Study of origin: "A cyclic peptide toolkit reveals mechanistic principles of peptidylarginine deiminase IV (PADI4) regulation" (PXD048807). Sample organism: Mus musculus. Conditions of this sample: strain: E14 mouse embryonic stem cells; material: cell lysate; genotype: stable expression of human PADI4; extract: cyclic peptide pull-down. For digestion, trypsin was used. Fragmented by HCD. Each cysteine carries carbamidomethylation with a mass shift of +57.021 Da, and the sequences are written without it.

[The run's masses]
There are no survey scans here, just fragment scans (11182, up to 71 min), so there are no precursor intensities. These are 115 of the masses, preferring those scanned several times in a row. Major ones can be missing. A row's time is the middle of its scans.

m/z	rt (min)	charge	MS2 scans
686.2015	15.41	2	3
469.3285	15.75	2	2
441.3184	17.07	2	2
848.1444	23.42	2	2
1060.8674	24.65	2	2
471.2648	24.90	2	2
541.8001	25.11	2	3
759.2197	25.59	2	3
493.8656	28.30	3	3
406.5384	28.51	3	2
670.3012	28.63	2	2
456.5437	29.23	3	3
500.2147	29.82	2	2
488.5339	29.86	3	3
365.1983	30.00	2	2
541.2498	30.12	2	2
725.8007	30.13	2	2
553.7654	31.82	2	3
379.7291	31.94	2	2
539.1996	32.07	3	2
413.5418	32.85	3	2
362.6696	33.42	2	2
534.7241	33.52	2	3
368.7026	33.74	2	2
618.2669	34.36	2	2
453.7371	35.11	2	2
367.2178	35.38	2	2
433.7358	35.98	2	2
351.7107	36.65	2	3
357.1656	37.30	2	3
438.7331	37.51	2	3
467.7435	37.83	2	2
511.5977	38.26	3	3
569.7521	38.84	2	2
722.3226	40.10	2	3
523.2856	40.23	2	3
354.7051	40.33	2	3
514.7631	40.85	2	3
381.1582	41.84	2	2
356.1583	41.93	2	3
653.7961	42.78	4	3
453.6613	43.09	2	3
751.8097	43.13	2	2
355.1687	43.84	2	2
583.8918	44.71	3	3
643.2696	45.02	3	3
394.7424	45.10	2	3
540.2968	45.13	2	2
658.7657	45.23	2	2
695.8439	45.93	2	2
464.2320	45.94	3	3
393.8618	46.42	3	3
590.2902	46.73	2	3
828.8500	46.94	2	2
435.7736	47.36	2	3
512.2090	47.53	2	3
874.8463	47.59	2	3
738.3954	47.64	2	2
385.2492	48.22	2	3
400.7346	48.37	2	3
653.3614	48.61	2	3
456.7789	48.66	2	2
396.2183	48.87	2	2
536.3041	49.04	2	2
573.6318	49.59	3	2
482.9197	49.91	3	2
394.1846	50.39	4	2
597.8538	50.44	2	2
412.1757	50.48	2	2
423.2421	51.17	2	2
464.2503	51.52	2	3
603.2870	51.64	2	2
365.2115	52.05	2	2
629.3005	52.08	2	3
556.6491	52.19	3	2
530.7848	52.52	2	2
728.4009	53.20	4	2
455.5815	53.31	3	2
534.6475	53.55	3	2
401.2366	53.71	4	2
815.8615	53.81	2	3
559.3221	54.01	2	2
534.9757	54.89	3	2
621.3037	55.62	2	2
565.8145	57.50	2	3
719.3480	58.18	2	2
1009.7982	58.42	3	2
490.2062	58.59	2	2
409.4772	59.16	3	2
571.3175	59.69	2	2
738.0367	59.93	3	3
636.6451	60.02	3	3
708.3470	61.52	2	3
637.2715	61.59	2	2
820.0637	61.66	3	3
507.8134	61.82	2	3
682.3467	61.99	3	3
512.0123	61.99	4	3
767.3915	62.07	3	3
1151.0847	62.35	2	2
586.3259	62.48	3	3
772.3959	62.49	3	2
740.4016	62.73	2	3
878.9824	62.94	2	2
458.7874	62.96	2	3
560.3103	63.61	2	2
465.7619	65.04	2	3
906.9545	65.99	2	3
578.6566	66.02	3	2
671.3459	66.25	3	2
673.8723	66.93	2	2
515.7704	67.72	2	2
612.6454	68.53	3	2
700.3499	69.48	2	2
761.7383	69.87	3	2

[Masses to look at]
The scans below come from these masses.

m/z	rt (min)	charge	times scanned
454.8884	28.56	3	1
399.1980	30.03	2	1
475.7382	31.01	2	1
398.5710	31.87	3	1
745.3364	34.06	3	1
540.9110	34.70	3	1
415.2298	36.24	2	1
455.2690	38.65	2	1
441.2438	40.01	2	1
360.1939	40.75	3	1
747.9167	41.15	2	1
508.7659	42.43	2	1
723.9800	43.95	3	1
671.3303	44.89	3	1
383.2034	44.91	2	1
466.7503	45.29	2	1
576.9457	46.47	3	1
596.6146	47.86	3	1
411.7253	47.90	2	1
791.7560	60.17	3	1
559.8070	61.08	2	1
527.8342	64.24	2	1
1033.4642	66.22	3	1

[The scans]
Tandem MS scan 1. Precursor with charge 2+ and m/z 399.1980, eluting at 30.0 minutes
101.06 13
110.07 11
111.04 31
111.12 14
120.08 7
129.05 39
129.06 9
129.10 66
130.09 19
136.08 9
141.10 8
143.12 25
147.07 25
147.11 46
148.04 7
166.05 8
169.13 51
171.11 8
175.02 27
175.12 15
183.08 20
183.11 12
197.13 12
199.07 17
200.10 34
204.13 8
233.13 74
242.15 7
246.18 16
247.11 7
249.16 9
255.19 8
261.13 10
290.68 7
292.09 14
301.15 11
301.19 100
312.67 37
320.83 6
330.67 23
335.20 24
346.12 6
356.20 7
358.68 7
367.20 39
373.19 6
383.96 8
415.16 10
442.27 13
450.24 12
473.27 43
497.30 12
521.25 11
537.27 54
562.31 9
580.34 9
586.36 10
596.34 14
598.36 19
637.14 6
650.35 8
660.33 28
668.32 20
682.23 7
Assigned peaks: 129.10 [y(1)-H2O+]; 130.09 [y(1)-NH3+]; 147.11 [y(1)+]; 197.13 [b(2)-CH4SO+]; 233.13 [a(2)+]; 246.18 [y(2)+]; 261.13 [b(2)+]; 367.20 [prec-CH4SO++]; 450.24 [y(4)+]; 473.27 [y(5)-CH4SO+]; 537.27 [y(5)+]; 586.36 [y(6)-CH4SO+]; 650.35 [y(6)+]
Suggested sequence: M(ox)LSGM(ox)VK
Match confidence: confident

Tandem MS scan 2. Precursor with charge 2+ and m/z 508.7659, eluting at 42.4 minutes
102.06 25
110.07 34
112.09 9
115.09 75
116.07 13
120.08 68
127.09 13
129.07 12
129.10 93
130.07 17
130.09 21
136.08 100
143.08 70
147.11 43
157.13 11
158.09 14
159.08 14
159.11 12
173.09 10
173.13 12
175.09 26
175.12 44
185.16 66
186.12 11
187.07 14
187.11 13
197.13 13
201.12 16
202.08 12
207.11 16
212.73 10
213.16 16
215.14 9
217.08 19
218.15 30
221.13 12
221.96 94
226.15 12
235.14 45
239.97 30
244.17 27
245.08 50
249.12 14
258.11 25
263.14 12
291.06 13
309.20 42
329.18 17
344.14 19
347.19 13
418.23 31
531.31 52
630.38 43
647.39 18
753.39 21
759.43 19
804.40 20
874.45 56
Assigned peaks: 102.06 [immonium E]; 115.09 [a(2)+]; 129.10 [y(1)-H2O+]; 130.09 [y(1)-NH3+]; 143.08 [b(2)+]; 147.11 [y(1)+]; 201.12 [y(2)-NH3+]; 218.15 [y(2)+]; 258.11 [b(3)+]; 329.18 [y(3)-H2O+]; 344.14 [internal DEV]; 347.19 [y(3)+]; 418.23 [y(4)+]; 531.31 [y(5)+]; 630.38 [y(6)+]; 759.43 [y(7)+]; 874.45 [y(8)+]
Suggested sequence: AADEVLAEAK
Match confidence: confident

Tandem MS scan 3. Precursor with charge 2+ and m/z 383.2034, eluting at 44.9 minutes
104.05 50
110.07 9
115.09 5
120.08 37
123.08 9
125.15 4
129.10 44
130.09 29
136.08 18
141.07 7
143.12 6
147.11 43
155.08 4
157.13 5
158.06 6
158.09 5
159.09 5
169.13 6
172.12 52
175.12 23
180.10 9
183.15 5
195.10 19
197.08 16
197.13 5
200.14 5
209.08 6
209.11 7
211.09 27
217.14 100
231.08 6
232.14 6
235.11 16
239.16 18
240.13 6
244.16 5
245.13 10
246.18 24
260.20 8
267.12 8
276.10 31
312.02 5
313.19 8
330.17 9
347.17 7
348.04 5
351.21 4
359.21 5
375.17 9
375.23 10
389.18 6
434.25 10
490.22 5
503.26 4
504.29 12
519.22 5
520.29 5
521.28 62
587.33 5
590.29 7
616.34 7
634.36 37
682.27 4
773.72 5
Assigned peaks: 104.05 [immonium M]; 129.10 [y(1)-H2O+]; 130.09 [y(1)-NH3+]; 147.11 [y(1)+]; 209.11 [y(4)-NH3++]; 217.14 [a(2)+]; 245.13 [b(2)+]; 246.18 [y(2)+]; 276.10 [internal SGM]; 375.17 [internal SGMV]; 389.18 [b(4)+]; 434.25 [y(4)+]; 503.26 [y(5)-H2O+]; 521.28 [y(5)+]; 616.34 [y(6)-H2O+]; 634.36 [y(6)+]
Suggested sequence: MLSGMVK
Match confidence: confident

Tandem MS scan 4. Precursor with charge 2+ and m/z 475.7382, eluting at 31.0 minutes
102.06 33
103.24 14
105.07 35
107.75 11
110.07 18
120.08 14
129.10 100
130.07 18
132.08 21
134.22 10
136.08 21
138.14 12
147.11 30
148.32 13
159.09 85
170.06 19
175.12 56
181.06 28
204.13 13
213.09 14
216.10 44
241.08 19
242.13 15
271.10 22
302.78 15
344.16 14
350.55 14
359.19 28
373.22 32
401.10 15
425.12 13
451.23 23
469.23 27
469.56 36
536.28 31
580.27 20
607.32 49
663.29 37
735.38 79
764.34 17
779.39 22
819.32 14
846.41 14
Assigned peaks: 136.08 [immonium Y]; 175.12 [y(1)+]; 216.10 [b(2)+]; 344.16 [b(3)+]; 359.19 [y(6)-H2O++]; 373.22 [y(3)+]; 536.28 [y(4)+]; 607.32 [y(5)+]; 735.38 [y(6)+]; 846.41 [y(7)-NH3+]
Suggested sequence: SQQAYPTR
Match confidence: confident

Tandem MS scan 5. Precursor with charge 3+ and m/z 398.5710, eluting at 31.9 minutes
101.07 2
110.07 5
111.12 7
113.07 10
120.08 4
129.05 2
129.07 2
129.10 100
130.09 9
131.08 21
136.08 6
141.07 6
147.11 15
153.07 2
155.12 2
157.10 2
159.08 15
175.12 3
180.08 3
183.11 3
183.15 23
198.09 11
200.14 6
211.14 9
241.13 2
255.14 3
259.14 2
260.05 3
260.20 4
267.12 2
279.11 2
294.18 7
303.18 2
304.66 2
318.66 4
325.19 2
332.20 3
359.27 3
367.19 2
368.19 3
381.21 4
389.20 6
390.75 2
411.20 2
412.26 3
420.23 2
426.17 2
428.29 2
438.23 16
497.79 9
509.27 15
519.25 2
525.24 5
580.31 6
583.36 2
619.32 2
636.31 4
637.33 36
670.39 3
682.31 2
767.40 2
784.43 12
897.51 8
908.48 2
Assigned peaks: 110.07 [immonium H]; 129.10 [y(1)-H2O+]; 130.09 [y(1)-NH3+]; 147.11 [y(1)+]; 183.11 [b(2)-NH3+]; 200.14 [b(2)+]; 260.20 [y(2)+]; 332.20 [y(9)+++]; 359.27 [y(3)+]; 497.79 [y(9)++]; 583.36 [y(5)+]; 670.39 [y(6)+]; 767.40 [y(7)-NH3+]; 784.43 [y(7)+]; 897.51 [y(8)+]
Suggested sequence: AKPLNSSHVLK
Match confidence: confident
Probable second peptide in the scan: GTGAAGSFK (2+), giving 159.08 [b(2)+]; 294.18 [y(2)+]; 381.21 [y(3)+]; 438.23 [y(4)+]; 509.27 [y(5)+]; 580.31 [y(6)+]; 637.33 [y(7)+]

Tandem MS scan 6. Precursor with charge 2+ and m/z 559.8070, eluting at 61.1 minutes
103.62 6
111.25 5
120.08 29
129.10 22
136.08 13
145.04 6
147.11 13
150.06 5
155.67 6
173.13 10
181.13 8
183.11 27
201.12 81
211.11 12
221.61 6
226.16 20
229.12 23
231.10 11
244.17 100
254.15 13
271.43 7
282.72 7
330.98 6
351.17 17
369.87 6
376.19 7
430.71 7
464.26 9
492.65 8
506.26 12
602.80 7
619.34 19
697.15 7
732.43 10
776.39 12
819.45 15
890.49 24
Assigned peaks: 120.08 [immonium F]; 129.10 [y(1)-H2O+]; 147.11 [y(1)+]; 201.12 [a(2)+]; 211.11 [b(2)-H2O+]; 226.16 [y(2)-H2O+]; 229.12 [b(2)+]; 244.17 [y(2)+]; 376.19 [internal LFD]; 506.26 [y(4)+]; 619.34 [y(5)+]; 732.43 [y(6)+]; 819.45 [y(7)+]; 890.49 [y(8)+]
Suggested sequence: EVASLLFDPK
Match confidence: confident

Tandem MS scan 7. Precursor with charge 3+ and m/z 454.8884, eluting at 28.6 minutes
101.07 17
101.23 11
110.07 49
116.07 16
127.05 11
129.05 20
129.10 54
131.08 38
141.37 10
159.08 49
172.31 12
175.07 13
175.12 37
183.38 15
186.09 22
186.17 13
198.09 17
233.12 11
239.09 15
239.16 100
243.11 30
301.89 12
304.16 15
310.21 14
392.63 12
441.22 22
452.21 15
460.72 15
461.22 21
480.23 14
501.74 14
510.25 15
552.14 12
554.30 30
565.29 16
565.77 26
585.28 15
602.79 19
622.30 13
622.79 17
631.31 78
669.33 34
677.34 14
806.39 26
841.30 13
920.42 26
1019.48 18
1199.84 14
Assigned peaks: 101.07 [immonium Q]; 110.07 [immonium H]; 131.08 [a(2)+]; 159.08 [b(2)+]; 175.12 [y(1)+]; 186.09 [internal GQ]; 198.09 [b(3)-H2O+]; 243.11 [internal GGQ]; 304.16 [y(2)+]; 441.22 [y(3)+]; 452.21 [y(7)-NH3++]; 460.72 [y(7)++]; 501.74 [y(8)-NH3++]; 510.25 [y(8)++]; 554.30 [y(4)+]; 565.29 [y(9)-H2O++]; 565.77 [y(9)-NH3++]; 602.79 [y(10)++]; 622.30 [y(11)-H2O++]; 622.79 [y(11)-NH3++]; 631.31 [y(11)++]; 669.33 [y(5)+]; 806.39 [y(6)+]; 920.42 [y(7)+]
Suggested sequence: TGGQVNHDLHER
Match confidence: confident

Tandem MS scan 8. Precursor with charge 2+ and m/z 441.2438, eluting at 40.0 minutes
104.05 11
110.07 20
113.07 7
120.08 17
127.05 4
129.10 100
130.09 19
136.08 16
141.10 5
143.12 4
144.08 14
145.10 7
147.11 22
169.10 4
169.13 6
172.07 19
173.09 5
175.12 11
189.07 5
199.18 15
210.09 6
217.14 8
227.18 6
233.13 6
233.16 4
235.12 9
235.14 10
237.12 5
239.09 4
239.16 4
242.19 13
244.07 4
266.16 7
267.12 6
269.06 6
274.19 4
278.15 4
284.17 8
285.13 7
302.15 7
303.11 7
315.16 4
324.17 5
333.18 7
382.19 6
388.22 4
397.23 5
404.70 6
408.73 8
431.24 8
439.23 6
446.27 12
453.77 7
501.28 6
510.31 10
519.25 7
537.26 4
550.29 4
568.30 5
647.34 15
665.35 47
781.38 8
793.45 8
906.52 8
Assigned peaks: no ion series assigned
Suggested sequence: no reliable match

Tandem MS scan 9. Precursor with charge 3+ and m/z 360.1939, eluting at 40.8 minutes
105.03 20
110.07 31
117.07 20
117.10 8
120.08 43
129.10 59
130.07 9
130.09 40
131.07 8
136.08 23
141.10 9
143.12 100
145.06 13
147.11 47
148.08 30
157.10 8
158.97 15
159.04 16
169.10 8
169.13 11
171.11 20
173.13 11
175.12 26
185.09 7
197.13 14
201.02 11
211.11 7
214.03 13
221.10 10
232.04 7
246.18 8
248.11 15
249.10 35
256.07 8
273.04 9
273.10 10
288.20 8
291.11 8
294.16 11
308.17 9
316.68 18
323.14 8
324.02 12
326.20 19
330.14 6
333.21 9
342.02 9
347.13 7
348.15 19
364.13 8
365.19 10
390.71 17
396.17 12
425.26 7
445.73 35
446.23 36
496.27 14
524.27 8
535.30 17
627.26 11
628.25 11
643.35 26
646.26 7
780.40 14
Assigned peaks: 110.07 [immonium H]; 120.08 [immonium F]; 129.10 [y(1)-H2O+]; 130.09 [y(1)-NH3+]; 136.08 [immonium Y]; 143.12 [a(2)+]; 147.11 [y(1)+]; 171.11 [b(2)+]; 246.18 [y(2)+]; 333.21 [y(3)+]; 390.71 [y(6)++]; 445.73 [y(7)-H2O++]; 446.23 [y(7)-NH3++]; 496.27 [y(4)+]; 643.35 [y(5)+]; 780.40 [y(6)+]
Suggested sequence: AVQHFYSVK
Match confidence: confident

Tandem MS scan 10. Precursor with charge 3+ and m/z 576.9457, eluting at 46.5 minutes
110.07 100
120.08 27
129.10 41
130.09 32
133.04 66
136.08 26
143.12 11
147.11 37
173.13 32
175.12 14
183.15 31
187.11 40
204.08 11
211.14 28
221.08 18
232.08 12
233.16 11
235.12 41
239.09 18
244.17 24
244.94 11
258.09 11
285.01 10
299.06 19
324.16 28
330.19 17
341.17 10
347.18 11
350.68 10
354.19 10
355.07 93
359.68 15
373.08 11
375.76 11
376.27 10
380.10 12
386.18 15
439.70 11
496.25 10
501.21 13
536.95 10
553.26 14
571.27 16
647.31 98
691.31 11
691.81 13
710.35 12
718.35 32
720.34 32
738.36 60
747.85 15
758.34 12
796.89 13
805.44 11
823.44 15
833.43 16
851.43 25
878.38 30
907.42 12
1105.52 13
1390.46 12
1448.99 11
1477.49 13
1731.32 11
Assigned peaks: 110.07 [immonium H]; 120.08 [immonium F]; 129.10 [y(1)-H2O+]; 130.09 [y(1)-NH3+]; 133.04 [immonium C(cam)]; 147.11 [y(1)+]; 183.15 [internal PL-CO]; 187.11 [y(3)-NH3++]; 204.08 [internal CA-CO]; 211.14 [internal PL]; 232.08 [internal CA]; 235.12 [b(2)+]; 258.09 [internal PC]; 324.16 [y(5)++]; 330.19 [b(3)-H2O+]; 341.17 [b(6)++]; 350.68 [y(6)-H2O++]; 359.68 [y(6)++]; 386.18 [internal PCK]; 439.70 [y(7)++]; 496.25 [y(8)++]; 501.21 [internal PCKD]; 553.26 [y(10)++]; 571.27 [prec-NH3+++]; 647.31 [y(5)+]; 691.31 [y(12)++]; 691.81 [y(12)++ isotope]; 718.35 [y(6)+]; 720.34 [b(7)-H2O+]; 738.36 [b(7)+]; 747.85 [y(13)++]; 823.44 [a(8)+]; 833.43 [b(8)-H2O+]; 851.43 [b(8)+]; 878.38 [y(7)+]; 1105.52 [y(10)+]
Suggested sequence: HPLFEGGLCAPCKDK
Match confidence: confident

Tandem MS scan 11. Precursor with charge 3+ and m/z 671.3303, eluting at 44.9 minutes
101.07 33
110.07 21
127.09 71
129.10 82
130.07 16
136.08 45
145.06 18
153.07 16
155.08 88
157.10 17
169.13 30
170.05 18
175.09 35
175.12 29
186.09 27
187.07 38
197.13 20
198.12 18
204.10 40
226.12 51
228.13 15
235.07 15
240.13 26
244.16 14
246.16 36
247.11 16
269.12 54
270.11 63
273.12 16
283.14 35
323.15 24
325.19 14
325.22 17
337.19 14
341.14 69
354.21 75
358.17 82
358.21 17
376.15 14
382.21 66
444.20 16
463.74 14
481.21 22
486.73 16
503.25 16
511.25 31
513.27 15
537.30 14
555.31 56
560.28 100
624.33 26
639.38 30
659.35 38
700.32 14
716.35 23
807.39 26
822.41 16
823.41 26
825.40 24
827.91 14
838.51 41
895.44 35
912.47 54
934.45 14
Assigned peaks: 101.07 [immonium Q]; 127.09 [a(2)+]; 155.08 [b(2)+]; 186.09 [y(2)-H2O+]; 187.07 [y(2)-NH3+]; 198.12 [a(3)+]; 204.10 [y(2)+]; 226.12 [b(3)+]; 228.13 [internal AGV]; 269.12 [internal PGN]; 283.14 [b(4)+]; 325.19 [internal QPV]; 325.22 [internal PVK]; 341.14 [y(4)-NH3+]; 354.21 [a(5)+]; 358.17 [y(4)+]; 382.21 [b(5)+]; 444.20 [internal ELNS]; 511.25 [b(6)+]; 555.31 [internal PVKET]; 624.33 [b(7)+]; 716.35 [y(7)+]; 807.39 [b(9)-H2O+]; 825.40 [b(9)+]; 827.91 [b(16)++]; 895.44 [y(9)-NH3+]; 912.47 [y(9)+]
Suggested sequence: GPAGVELNSM(ox)QPVKETPGNA
Match confidence: confident

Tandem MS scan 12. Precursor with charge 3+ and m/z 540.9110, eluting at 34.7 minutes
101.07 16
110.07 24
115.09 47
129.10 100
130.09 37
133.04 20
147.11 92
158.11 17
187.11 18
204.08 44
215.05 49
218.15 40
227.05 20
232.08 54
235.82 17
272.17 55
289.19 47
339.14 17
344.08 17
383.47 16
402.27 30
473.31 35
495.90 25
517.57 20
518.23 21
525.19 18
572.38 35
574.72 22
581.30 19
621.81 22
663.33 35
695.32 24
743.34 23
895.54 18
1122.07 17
Assigned peaks: 101.07 [immonium Q]; 110.07 [immonium H]; 129.10 [y(1)-H2O+]; 130.09 [y(1)-NH3+]; 133.04 [immonium C(cam)]; 147.11 [y(1)+]; 204.08 [a(2)+]; 218.15 [y(2)+]; 232.08 [b(2)+]; 289.19 [y(3)+]; 402.27 [y(4)+]; 473.31 [y(5)+]; 572.38 [y(6)+]; 574.72 [b(9)++]; 621.81 [y(11)++]; 663.33 [y(12)-CH4SO++]; 695.32 [y(12)++]
Suggested sequence: ACM(ox)EEM(ox)HQVAIAAK
Match confidence: confident

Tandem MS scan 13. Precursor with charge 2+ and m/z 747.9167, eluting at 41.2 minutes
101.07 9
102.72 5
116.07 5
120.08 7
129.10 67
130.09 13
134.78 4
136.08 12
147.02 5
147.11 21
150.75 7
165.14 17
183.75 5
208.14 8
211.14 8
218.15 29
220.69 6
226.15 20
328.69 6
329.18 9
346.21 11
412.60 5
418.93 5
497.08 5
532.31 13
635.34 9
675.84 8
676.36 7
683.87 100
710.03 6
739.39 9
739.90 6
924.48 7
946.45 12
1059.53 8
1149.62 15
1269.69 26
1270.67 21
Assigned peaks: 101.07 [immonium Q]; 129.10 [y(1)-H2O+]; 130.09 [y(1)-NH3+]; 147.11 [y(1)+]; 208.14 [b(2)-H2O+]; 211.14 [internal PL]; 218.15 [y(2)+]; 226.15 [b(2)+]; 329.18 [y(3)-NH3+]; 346.21 [y(3)+]; 532.31 [y(5)+]; 635.34 [y(12)++]; 683.87 [y(13)++]; 739.39 [prec-NH3++]; 946.45 [y(9)+]; 1059.53 [y(10)+]; 1149.62 [b(11)+]; 1269.69 [y(12)+]
Suggested sequence: KPPLLNNADSVQAK
Match confidence: confident

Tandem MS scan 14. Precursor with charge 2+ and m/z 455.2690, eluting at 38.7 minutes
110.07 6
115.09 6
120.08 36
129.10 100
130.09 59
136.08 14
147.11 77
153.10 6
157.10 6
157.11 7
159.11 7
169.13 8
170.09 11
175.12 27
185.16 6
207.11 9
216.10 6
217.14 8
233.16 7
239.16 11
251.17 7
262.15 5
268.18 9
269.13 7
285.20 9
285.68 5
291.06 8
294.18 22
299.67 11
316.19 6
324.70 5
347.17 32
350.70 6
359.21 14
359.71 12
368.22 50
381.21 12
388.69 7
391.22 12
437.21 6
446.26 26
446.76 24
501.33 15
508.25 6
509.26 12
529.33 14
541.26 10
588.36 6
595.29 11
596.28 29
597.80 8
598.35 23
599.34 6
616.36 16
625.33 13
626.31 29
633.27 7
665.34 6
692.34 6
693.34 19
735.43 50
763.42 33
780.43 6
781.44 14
Assigned peaks: 120.08 [immonium F]; 129.10 [y(1)-H2O+]; 130.09 [y(1)-NH3+]; 147.11 [y(1)+]; 294.18 [y(2)+]; 299.67 [b(5)-H2O++]; 391.22 [y(6)++]; 446.26 [prec-H2O++]; 446.76 [prec-NH3++]; 529.33 [y(4)-H2O+]; 588.36 [a(5)+]; 598.35 [b(5)-H2O+]; 616.36 [b(5)+]; 735.43 [a(6)+]; 763.42 [b(6)+]; 781.44 [y(6)+]
Suggested sequence: KSFRPFK
Match confidence: possible
Probable second peptide in the scan: GGTPSAFDR (2+), giving 175.12 [y(1)+]; 216.10 [b(3)+]; 437.21 [y(3)+]; 508.25 [y(4)+]; 595.29 [y(5)+]; 692.34 [y(6)+]

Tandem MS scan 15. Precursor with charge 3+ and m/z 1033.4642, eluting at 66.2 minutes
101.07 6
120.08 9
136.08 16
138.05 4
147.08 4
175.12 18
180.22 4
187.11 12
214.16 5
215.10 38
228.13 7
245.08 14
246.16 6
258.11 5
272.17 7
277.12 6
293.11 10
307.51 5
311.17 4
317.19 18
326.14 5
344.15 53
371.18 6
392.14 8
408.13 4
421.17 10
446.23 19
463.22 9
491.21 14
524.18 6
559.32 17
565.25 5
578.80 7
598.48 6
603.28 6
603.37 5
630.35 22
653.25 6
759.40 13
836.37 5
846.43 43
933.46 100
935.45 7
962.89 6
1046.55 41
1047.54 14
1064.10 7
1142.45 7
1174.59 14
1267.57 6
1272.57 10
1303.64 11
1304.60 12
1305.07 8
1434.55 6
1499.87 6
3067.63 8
Assigned peaks: 101.07 [immonium Q]; 120.08 [immonium F]; 136.08 [immonium Y]; 175.12 [y(1)+]; 187.11 [a(2)+]; 215.10 [b(2)+]; 245.08 [internal DE]; 246.16 [y(2)+]; 277.12 [internal EF]; 293.11 [internal EY]; 317.19 [y(3)+]; 326.14 [b(3)-H2O+]; 344.15 [b(3)+]; 371.18 [internal PLC]; 392.14 [internal DEF]; 421.17 [internal YEQ]; 446.23 [y(4)+]; 463.22 [a(4)+]; 491.21 [b(4)+]; 559.32 [y(5)+]; 565.25 [internal PLCGH]; 578.80 [y(11)-H2O++]; 630.35 [y(6)+]; 759.40 [y(7)+]; 846.43 [y(8)+]; 933.46 [y(9)+]; 962.89 [b(16)++]; 1046.55 [y(10)+]; 1174.59 [y(11)+]; 1303.64 [y(12)+]
Suggested sequence: VDEFPLCGHM(ox)VSDEYEQLSSEALEAAR
Match confidence: confident

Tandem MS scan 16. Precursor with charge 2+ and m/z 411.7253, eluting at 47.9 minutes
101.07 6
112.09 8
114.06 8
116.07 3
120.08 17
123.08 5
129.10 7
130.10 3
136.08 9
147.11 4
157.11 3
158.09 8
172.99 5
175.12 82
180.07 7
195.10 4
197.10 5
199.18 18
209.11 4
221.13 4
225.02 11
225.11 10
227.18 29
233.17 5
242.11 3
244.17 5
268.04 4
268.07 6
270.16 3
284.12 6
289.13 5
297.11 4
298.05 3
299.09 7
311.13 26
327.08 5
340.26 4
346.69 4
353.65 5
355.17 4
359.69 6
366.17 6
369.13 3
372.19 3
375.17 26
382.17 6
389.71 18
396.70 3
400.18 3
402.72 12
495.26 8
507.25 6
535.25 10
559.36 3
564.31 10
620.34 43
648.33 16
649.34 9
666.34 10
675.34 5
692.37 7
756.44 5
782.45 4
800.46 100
Assigned peaks: no ion series assigned
Suggested sequence: none found

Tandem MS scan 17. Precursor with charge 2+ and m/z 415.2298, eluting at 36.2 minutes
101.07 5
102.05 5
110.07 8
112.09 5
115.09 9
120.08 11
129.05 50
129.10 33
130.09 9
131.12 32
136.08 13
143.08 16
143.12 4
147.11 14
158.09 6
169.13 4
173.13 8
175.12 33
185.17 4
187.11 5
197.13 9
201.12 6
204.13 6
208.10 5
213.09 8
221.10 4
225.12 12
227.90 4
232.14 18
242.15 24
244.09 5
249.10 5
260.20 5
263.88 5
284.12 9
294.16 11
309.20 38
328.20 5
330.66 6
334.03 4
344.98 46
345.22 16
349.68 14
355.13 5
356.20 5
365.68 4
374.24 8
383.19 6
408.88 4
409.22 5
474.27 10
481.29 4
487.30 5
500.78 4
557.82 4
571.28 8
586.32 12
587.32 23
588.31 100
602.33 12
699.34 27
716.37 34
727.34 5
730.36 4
Assigned peaks: 101.07 [immonium Q]; 102.05 [immonium E]; 112.09 [immonium R-NH3]; 158.09 [y(1)-NH3+]; 175.12 [y(1)+]; 225.12 [b(2)-NH3+]; 232.14 [y(2)+]; 242.15 [b(2)+]; 328.20 [a(3)+]; 345.22 [y(3)+]; 349.68 [y(6)-H2O++]; 356.20 [b(3)+]; 474.27 [y(4)+]; 571.28 [y(5)-NH3+]; 588.31 [y(5)+]; 699.34 [y(6)-NH3+]; 716.37 [y(6)+]
Suggested sequence: LQNELGR
Match confidence: confident

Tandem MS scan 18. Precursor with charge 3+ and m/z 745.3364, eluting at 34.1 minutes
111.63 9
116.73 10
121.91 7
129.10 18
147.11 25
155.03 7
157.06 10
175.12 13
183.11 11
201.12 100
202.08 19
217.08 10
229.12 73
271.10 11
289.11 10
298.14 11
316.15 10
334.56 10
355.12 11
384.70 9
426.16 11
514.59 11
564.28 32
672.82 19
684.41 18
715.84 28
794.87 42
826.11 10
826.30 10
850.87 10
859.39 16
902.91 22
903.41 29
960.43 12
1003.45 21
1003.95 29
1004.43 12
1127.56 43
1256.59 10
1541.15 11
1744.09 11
Assigned peaks: 129.10 [y(1)-H2O+]; 147.11 [y(1)+]; 201.12 [a(2)+]; 202.08 [internal SN]; 217.08 [internal ES]; 229.12 [b(2)+]; 271.10 [internal SNS-H2O]; 289.11 [internal SNS]; 298.14 [b(3)-H2O+]; 316.15 [b(3)+]; 564.28 [y(10)++]; 684.41 [y(6)+]; 715.84 [y(13)++]; 794.87 [y(15)++]; 850.87 [y(16)-NH3++]; 859.39 [y(16)++]; 902.91 [y(17)++]; 903.41 [y(17)++ isotope]; 1003.45 [y(19)++]; 1003.95 [y(19)++ isotope]; 1127.56 [y(10)+]; 1256.59 [y(11)+]
Suggested sequence: VESNSEGTSSEPCADRPNAVK
Match confidence: confident

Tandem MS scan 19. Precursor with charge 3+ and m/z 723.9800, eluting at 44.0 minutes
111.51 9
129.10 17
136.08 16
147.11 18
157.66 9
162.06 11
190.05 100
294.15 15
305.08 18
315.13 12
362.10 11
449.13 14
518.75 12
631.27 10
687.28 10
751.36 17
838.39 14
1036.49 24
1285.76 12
Assigned peaks: 129.10 [y(1)-H2O+]; 147.11 [y(1)+]; 162.06 [a(1)+]; 190.05 [b(1)+]; 294.15 [y(2)+]; 305.08 [b(2)+]; 315.13 [internal GEQ]; 362.10 [b(3)+]; 449.13 [b(4)+]; 518.75 [y(9)++]; 751.36 [y(6)+]; 838.39 [y(7)+]; 1036.49 [y(9)+]
Suggested sequence: (ac)-M(ox)DGSGEQLGSGGPTSSEQIM(ox)K
Match confidence: probable

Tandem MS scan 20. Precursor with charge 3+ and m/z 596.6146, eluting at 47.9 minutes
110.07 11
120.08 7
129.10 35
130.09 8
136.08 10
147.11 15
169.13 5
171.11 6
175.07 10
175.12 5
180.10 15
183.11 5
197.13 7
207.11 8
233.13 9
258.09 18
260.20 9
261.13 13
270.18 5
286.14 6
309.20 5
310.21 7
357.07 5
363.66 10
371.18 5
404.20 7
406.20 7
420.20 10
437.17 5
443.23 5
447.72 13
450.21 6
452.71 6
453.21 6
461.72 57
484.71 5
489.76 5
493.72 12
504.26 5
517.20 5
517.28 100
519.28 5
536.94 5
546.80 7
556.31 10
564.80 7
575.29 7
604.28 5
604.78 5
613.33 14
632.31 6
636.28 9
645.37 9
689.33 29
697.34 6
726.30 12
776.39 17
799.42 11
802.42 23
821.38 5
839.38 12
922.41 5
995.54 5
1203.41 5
Assigned peaks: 110.07 [immonium H]; 129.10 [y(1)-H2O+]; 130.09 [y(1)-NH3+]; 147.11 [y(1)+]; 171.11 [internal LG]; 175.07 [a(2)+]; 233.13 [internal LM(ox)-CO]; 258.09 [internal PC]; 260.20 [y(2)+]; 261.13 [internal LM(ox)]; 286.14 [internal LGD]; 363.66 [b(6)++]; 371.18 [internal PCL]; 420.20 [b(7)++]; 450.21 [b(4)-H2O+]; 484.71 [b(8)-H2O++]; 493.72 [b(8)++]; 517.28 [y(4)+]; 575.29 [prec-CH4SO+++]; 632.31 [y(5)+]; 636.28 [b(11)++]; 689.33 [y(6)+]; 726.30 [b(6)+]; 802.42 [y(7)+]; 839.38 [b(7)+]
Suggested sequence: DSKHEELM(ox)LGDPCLK
Match confidence: confident

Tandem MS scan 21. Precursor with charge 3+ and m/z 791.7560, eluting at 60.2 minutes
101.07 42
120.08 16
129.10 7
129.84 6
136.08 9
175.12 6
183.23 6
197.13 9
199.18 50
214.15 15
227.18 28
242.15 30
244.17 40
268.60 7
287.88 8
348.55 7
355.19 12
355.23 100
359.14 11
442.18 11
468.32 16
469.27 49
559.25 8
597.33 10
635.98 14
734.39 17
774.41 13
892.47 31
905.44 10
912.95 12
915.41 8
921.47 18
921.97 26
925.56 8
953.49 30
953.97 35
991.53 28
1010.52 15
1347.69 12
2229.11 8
Assigned peaks: 101.07 [immonium Q]; 129.10 [y(1)-H2O+]; 199.18 [a(2)+]; 214.15 [internal LQ-CO]; 227.18 [b(2)+]; 242.15 [internal LQ]; 244.17 [y(2)+]; 355.19 [y(3)-NH3+]; 355.23 [b(3)+]; 359.14 [internal PNM(ox)]; 468.32 [b(4)+]; 469.27 [y(4)+]; 559.25 [internal PNM(ox)TV]; 597.33 [y(5)+]; 734.39 [y(6)+]; 774.41 [y(14)++]; 892.47 [y(8)+]; 921.47 [y(17)-CH4SO++]; 921.97 [y(17)-CH4SO++ isotope]; 953.49 [y(17)++]; 991.53 [y(9)+]; 1347.69 [y(12)+]
Suggested sequence: LLQLPNM(ox)TVENIVSAHQPQPK
Match confidence: confident

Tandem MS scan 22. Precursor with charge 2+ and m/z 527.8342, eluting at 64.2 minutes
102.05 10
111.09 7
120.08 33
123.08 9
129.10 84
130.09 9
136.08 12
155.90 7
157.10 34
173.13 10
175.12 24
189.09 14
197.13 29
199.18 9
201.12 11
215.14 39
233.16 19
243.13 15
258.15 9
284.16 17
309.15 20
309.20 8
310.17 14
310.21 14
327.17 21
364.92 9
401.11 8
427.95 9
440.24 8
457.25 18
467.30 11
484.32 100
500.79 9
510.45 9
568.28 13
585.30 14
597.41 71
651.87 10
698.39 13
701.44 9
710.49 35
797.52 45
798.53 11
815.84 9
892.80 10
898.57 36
Assigned peaks: 129.10 [a(2)+]; 157.10 [b(2)+]; 173.13 [internal VT-CO]; 175.12 [y(1)+]; 189.09 [internal TS]; 197.13 [internal PV]; 201.12 [internal VT]; 258.15 [b(3)+]; 327.17 [b(4)-H2O+]; 440.24 [b(5)-H2O+]; 467.30 [y(4)-NH3+]; 484.32 [y(4)+]; 597.41 [y(5)+]; 710.49 [y(6)+]; 797.52 [y(7)+]; 898.57 [y(8)+]
Suggested sequence: GVTSILPVLR
Match confidence: confident

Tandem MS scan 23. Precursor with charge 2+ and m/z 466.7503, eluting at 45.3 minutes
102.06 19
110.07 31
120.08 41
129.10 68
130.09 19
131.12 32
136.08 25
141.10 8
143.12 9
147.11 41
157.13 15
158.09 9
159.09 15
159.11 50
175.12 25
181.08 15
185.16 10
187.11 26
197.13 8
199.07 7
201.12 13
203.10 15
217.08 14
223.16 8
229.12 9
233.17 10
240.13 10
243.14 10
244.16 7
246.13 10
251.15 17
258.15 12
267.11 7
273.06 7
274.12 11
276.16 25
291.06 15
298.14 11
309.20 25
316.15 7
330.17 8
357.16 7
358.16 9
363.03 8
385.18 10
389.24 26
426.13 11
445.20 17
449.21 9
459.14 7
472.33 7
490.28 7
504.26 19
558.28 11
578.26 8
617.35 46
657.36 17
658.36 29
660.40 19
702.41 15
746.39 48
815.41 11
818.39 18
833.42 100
Assigned peaks: 102.06 [immonium E]; 129.10 [y(1)-H2O+]; 130.09 [y(1)-NH3+]; 147.11 [y(1)+]; 159.11 [a(2)+]; 187.11 [b(2)+]; 258.15 [y(2)-H2O+]; 276.16 [y(2)+]; 298.14 [b(3)-H2O+]; 316.15 [b(3)+]; 330.17 [internal SEL]; 358.16 [internal ELD]; 389.24 [y(3)+]; 504.26 [y(4)+]; 617.35 [y(5)+]; 746.39 [y(6)+]; 815.41 [y(7)-H2O+]; 833.42 [y(7)+]
Suggested sequence: VSELDLEK
Match confidence: confident

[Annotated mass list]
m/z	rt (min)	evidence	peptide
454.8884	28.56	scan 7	TGGQVNHDLHER
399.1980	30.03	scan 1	M(ox)LSGM(ox)VK
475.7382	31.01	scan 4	SQQAYPTR
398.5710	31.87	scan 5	AKPLNSSHVLK
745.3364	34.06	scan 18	VESNSEGTSSEPCADRPNAVK
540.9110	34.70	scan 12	ACM(ox)EEM(ox)HQVAIAAK
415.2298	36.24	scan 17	LQNELGR
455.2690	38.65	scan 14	KSFRPFK (uncertain)
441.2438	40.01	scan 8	unknown
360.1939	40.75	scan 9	AVQHFYSVK
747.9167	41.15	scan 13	KPPLLNNADSVQAK
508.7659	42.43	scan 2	AADEVLAEAK
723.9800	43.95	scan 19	(ac)-M(ox)DGSGEQLGSGGPTSSEQIM(ox)K
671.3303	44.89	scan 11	GPAGVELNSM(ox)QPVKETPGNA
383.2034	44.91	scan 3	MLSGMVK
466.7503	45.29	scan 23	VSELDLEK
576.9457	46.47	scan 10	HPLFEGGLCAPCKDK
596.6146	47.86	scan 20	DSKHEELM(ox)LGDPCLK
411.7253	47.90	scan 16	unknown
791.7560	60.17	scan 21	LLQLPNM(ox)TVENIVSAHQPQPK
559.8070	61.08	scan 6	EVASLLFDPK
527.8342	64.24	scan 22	GVTSILPVLR
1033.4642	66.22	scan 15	VDEFPLCGHM(ox)VSDEYEQLSSEALEAAR